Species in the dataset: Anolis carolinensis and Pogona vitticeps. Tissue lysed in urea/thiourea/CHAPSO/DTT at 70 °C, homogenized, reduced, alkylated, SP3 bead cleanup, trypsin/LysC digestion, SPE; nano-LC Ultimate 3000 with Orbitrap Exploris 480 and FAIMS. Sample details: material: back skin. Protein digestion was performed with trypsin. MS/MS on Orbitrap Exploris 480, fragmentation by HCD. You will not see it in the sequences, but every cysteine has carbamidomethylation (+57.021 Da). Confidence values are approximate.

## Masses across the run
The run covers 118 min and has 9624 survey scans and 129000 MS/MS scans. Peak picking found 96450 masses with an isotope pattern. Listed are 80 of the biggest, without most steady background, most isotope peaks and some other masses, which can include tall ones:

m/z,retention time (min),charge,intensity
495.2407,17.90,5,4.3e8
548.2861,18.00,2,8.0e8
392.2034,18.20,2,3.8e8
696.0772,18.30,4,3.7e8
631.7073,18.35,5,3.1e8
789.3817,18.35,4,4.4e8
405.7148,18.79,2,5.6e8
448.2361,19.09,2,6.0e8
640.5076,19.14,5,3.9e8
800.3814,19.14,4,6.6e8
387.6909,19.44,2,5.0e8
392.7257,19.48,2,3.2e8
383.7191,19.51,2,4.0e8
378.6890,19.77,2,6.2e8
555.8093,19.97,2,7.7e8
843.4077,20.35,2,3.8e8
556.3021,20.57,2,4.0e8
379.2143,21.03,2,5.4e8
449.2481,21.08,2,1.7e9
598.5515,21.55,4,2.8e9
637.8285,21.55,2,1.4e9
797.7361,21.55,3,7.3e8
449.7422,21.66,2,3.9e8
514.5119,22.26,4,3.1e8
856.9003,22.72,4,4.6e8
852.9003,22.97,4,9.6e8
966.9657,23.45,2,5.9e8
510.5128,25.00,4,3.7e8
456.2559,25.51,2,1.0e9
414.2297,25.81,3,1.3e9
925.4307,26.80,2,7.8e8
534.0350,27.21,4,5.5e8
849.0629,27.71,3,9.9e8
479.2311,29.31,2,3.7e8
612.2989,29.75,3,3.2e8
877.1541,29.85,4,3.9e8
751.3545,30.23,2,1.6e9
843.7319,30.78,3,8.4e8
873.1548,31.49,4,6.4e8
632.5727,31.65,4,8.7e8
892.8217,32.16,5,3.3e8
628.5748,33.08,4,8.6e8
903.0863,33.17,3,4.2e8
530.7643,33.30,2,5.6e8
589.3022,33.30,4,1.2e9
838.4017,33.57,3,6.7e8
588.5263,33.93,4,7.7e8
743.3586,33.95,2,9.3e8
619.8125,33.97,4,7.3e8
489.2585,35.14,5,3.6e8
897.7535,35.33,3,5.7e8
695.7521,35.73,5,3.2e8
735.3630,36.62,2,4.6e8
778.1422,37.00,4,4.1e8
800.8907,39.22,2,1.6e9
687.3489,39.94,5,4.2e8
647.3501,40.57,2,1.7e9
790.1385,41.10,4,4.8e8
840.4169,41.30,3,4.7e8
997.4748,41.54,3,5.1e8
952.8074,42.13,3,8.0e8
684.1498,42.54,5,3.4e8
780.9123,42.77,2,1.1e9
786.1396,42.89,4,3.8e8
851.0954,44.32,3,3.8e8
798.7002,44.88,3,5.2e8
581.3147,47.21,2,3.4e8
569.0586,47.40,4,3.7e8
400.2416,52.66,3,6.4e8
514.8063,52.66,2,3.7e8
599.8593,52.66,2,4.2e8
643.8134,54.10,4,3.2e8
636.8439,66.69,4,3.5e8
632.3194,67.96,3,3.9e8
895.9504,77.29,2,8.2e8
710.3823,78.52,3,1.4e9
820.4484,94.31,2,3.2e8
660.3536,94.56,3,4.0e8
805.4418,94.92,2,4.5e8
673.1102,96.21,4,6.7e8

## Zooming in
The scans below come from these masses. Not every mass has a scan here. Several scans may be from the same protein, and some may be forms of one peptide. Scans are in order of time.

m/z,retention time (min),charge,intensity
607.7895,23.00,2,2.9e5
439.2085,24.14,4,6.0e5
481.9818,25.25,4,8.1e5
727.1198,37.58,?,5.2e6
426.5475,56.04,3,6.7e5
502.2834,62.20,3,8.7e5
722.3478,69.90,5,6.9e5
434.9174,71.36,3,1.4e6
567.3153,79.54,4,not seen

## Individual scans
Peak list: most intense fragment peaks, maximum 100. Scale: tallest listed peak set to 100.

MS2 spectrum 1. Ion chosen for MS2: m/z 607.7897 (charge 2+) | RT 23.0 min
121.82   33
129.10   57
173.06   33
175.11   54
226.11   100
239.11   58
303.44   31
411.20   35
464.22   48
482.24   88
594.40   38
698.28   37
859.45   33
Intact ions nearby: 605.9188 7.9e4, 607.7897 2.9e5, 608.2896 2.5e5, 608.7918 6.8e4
Possible identities:
- THTAAPTGSTDGV, probability 0.90
Protein: Proteolipid protein 2 (PLP2, A0A6J0VEM8)
Peaks accounted for: 482.24 [b5]; 239.11 [b2]; 175.11 [y2]; 464.22 [b5-H2O]; 411.20 [b4]; 173.06 [DG internal]

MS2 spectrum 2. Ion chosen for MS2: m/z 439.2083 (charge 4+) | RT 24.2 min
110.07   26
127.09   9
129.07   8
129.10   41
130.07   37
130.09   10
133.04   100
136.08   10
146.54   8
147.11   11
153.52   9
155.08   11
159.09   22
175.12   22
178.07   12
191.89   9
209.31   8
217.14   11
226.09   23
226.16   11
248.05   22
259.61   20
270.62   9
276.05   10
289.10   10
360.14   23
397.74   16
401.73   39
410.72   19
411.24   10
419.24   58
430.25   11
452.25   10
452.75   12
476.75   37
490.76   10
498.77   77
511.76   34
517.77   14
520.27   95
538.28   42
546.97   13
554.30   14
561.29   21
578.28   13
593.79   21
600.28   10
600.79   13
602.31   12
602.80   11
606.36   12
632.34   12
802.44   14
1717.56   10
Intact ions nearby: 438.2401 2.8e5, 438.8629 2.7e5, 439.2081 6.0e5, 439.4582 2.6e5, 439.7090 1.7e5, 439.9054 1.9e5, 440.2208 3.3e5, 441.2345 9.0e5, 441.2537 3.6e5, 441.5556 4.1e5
Possible identities:
- CQAWSSMTPHRHQK, probability 0.99
Protein: Plasminogen (LOC110087374, A0ABM5FZ67)
Peaks accounted for: 133.04 [a1]; 129.10 [y1-H2O]; 401.73 [y6²⁺]; 110.07 [immonium H]; 360.14 [b3]; 159.09 [immonium W]; 561.29 [y9²⁺]; 517.77 [y8²⁺]; 802.44 [y6]; 147.11 [y1]; 289.10 [b2]; 130.09 [y1-NH3]; 452.25 [y7²⁺]

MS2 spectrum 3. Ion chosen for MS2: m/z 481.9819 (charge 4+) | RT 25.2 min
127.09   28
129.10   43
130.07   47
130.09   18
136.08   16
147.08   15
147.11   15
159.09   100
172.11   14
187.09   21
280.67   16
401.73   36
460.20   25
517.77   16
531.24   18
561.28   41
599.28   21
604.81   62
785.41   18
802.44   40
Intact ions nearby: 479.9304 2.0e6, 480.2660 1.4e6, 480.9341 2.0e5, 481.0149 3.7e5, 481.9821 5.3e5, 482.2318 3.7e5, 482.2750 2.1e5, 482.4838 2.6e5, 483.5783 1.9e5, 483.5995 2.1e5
Relative to scan 2, this peptide measures about 171.09 Da heavier. The peaks in common include scan 2's y1, y6, y6²⁺, y8²⁺ and y9²⁺. Shifted by that mass: scan 2's b2 to 460.20 (b3 here), b3 to 531.24 (b4 here).
Possible identities:
- [+43.0058]-KCQAWSSMTPHRHQK, probability 0.65
- K[+43.0058]CQAWSSMTPHRHQK, probability 0.25
The doubt is over which residue is modified.
Protein: Plasminogen (LOC110087374, A0ABM5FZ67)
Peaks accounted for under the best match: 159.09 [immonium W]; 604.81 [y10²⁺]; 129.10 [y1-H2O]; 561.28 [y9²⁺]; 802.44 [y6]; 401.73 [y6²⁺]; 460.20 [b3]; 130.09 [y1-NH3]; 785.41 [y6-NH3]; 531.24 [b4]; 517.77 [y8²⁺]; 147.11 [y1]; 172.11 [b1]

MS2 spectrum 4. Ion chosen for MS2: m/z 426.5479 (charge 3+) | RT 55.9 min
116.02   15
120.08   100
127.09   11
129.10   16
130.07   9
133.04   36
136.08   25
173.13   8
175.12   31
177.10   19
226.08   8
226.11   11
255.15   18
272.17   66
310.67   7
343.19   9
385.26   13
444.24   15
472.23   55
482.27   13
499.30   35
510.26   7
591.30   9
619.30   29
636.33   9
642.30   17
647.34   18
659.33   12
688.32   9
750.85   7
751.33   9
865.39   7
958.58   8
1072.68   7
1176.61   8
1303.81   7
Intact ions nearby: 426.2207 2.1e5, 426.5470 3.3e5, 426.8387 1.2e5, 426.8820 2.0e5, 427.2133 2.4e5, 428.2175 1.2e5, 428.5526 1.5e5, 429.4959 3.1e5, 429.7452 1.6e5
Possible identities:
- RWEFCNIPR, probability 0.99
Protein: Plasminogen (LOC110087374, A0ABM5FZ67)
Peaks accounted for: 120.08 [immonium F]; 272.17 [y2]; 472.23 [b3]; 133.04 [immonium C(cam)]; 499.30 [y4]; 175.12 [y1]; 619.30 [b4]; 255.15 [y2-NH3]; 642.30 [y5-NH3]; 444.24 [a3]; 385.26 [y3]; 482.27 [y4-NH3]; 659.33 [y5]; 591.30 [a4]; 343.19 [b2]

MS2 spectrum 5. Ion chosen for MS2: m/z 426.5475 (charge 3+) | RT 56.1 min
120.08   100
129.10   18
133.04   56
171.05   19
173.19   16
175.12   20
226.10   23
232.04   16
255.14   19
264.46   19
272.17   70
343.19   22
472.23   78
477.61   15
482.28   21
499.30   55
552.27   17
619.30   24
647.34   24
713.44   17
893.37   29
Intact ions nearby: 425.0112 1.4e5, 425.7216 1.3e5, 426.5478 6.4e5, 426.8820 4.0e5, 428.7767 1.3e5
Same precursor as scan 4 and at about the same time. Shared peaks include that scan's b2, b3, b4, y1, y2 and y4.
Possible identities:
- RWEFCNIPR, probability 0.99
Protein: Plasminogen (LOC110087374, A0ABM5FZ67)
Peaks accounted for: 120.08 [immonium F]; 472.23 [b3]; 272.17 [y2]; 133.04 [immonium C(cam)]; 499.30 [y4]; 893.37 [b6]; 619.30 [b4]; 343.19 [b2]; 482.28 [y4-NH3]; 175.12 [y1]; 255.14 [y2-NH3]

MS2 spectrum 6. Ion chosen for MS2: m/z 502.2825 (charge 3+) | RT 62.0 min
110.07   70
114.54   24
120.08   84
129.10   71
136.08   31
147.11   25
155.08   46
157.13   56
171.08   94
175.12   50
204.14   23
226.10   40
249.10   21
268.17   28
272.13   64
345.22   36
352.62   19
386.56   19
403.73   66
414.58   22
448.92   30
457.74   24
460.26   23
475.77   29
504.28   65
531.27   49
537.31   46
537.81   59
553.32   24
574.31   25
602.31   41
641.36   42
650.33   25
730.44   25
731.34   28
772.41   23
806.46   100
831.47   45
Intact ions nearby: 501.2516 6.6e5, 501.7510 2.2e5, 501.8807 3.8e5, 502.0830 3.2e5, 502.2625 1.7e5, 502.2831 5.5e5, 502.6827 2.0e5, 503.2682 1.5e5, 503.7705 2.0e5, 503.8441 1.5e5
Possible identities: none found

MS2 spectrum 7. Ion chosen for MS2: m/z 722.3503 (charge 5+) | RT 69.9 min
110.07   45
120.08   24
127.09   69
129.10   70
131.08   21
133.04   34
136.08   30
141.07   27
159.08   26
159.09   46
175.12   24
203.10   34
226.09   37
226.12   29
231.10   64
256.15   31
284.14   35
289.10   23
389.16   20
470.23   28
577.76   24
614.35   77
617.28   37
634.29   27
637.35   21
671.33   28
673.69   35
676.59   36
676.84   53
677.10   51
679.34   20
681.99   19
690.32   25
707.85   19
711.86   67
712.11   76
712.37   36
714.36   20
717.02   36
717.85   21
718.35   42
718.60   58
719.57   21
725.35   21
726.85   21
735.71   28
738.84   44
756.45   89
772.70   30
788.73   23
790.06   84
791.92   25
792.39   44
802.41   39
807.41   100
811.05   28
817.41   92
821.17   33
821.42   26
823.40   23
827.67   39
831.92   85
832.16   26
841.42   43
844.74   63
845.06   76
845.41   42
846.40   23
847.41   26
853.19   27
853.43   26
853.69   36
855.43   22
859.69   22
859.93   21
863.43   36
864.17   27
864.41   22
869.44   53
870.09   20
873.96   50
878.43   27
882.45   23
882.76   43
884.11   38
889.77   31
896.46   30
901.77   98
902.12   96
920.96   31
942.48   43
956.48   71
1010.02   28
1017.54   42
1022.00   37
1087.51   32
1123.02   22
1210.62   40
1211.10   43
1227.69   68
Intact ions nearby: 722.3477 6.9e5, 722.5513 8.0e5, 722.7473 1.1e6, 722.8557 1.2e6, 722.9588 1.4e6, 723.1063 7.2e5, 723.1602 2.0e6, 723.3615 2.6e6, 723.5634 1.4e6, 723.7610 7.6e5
Possible identities:
- TESGLECQPWGSQEPHSHGYIPLNFPEKNLR, probability 0.90
Protein: Plasminogen (LOC110087374, A0ABM5FZ67)
Peaks accounted for: 807.41 [y21³⁺]; 901.77 [y23³⁺]; 756.45 [y6]; 614.35 [y10²⁺]; 1227.69 [y10]; 231.10 [b2]; 869.44 [y22³⁺]; 159.09 [immonium W]; 110.07 [immonium H]; 1017.54 [y8]; 1210.62 [y21²⁺]; 617.28 [b6]; 673.69 [y17³⁺]; 133.04 [immonium C(cam)]; 203.10 [a2]; 136.08 [immonium Y]; 470.23 [b5-H2O]; 1010.02 [y17²⁺]; 120.08 [immonium F]; 175.12 [y1]

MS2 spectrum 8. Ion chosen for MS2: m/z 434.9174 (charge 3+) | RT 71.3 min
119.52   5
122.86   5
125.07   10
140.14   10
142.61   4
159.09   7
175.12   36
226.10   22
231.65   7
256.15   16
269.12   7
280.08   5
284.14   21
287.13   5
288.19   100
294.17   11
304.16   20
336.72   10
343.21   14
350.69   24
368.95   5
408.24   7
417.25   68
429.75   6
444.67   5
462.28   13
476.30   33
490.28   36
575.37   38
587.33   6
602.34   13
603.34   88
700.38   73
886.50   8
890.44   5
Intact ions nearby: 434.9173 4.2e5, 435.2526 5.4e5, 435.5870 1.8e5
Possible identities:
- VSRFIPWIER, probability 0.99
Protein: Plasminogen (LOC110087374, A0ABM5FZ67)
Peaks accounted for: 700.38 [y5]; 417.25 [y3]; 490.28 [b4]; 175.12 [y1]; 350.69 [y5²⁺]; 284.14 [PW internal]; 304.16 [y2]; 256.15 [PW-CO internal]; 343.21 [b3]; 602.34 [y9²⁺]; 462.28 [a4]; 886.50 [b7]; 159.09 [immonium W]; 287.13 [y2-NH3]

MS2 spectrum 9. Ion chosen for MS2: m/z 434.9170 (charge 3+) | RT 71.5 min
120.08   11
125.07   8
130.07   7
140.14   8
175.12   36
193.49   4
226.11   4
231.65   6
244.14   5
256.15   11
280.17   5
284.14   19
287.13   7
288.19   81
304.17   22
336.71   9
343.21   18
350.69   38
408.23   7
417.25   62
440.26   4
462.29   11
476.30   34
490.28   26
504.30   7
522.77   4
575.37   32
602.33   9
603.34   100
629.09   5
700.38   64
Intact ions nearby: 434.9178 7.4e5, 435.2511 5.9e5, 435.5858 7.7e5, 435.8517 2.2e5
The same precursor as scan 8 and at about the same time. Shared peaks include that scan's b3, b4, y1, y2, y3, y5, y5²⁺ and y9²⁺.
Possible identities:
- VSRFIPWIER, probability 0.99
Protein: Plasminogen (LOC110087374, A0ABM5FZ67)
Peaks accounted for: 700.38 [y5]; 417.25 [y3]; 350.69 [y5²⁺]; 175.12 [y1]; 490.28 [b4]; 304.17 [y2]; 284.14 [PW internal]; 343.21 [b3]; 256.15 [PW-CO internal]; 462.29 [a4]; 120.08 [immonium F]; 602.33 [y9²⁺]; 287.13 [y2-NH3]

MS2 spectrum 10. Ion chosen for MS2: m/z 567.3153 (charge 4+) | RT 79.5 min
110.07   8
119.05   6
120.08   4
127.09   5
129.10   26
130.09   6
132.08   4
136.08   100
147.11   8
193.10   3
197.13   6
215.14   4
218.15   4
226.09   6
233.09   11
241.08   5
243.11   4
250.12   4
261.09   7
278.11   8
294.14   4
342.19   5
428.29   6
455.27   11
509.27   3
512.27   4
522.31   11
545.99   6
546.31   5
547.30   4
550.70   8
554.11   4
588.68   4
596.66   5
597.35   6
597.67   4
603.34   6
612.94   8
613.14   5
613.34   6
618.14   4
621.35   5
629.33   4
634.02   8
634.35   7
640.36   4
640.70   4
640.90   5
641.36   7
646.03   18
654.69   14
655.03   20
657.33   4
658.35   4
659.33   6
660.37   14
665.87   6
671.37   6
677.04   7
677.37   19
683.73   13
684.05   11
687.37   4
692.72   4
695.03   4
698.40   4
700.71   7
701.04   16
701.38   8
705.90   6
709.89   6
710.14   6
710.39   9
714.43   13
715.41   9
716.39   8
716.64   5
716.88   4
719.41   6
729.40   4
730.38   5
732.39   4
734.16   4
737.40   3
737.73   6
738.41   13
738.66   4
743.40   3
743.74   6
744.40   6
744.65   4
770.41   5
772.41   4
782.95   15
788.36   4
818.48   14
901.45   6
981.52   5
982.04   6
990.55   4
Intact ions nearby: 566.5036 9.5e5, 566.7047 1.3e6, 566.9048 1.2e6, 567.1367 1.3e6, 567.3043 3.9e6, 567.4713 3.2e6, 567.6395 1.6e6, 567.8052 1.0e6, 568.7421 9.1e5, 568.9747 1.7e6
Possible identities: none found

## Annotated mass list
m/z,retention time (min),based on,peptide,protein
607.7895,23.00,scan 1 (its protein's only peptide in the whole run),THTAAPTGSTDGV,PLP2 (rests on one peptide)
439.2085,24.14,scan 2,CQAWSSMTPHRHQK,Plasminogen (A0ABM5FZ67)
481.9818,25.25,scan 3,[+43.0058]-KCQAWSSMTPHRHQK (site uncertain),Plasminogen (A0ABM5FZ67)
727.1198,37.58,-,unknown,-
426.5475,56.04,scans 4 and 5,RWEFCNIPR,Plasminogen (A0ABM5FZ67)
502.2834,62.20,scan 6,unknown,-
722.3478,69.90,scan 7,TESGLECQPWGSQEPHSHGYIPLNFPEKNLR,Plasminogen (A0ABM5FZ67)
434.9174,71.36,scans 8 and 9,VSRFIPWIER,Plasminogen (A0ABM5FZ67)
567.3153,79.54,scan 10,unknown,-

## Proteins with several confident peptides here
- Scans 2, 3, 4, 5, 7, 8 and 9: 5 peptides of Plasminogen (LOC110087374, A0ABM5FZ67). These scans cover residues 200-230, 253-261, 392-406 and 798-807 of its 812 residues.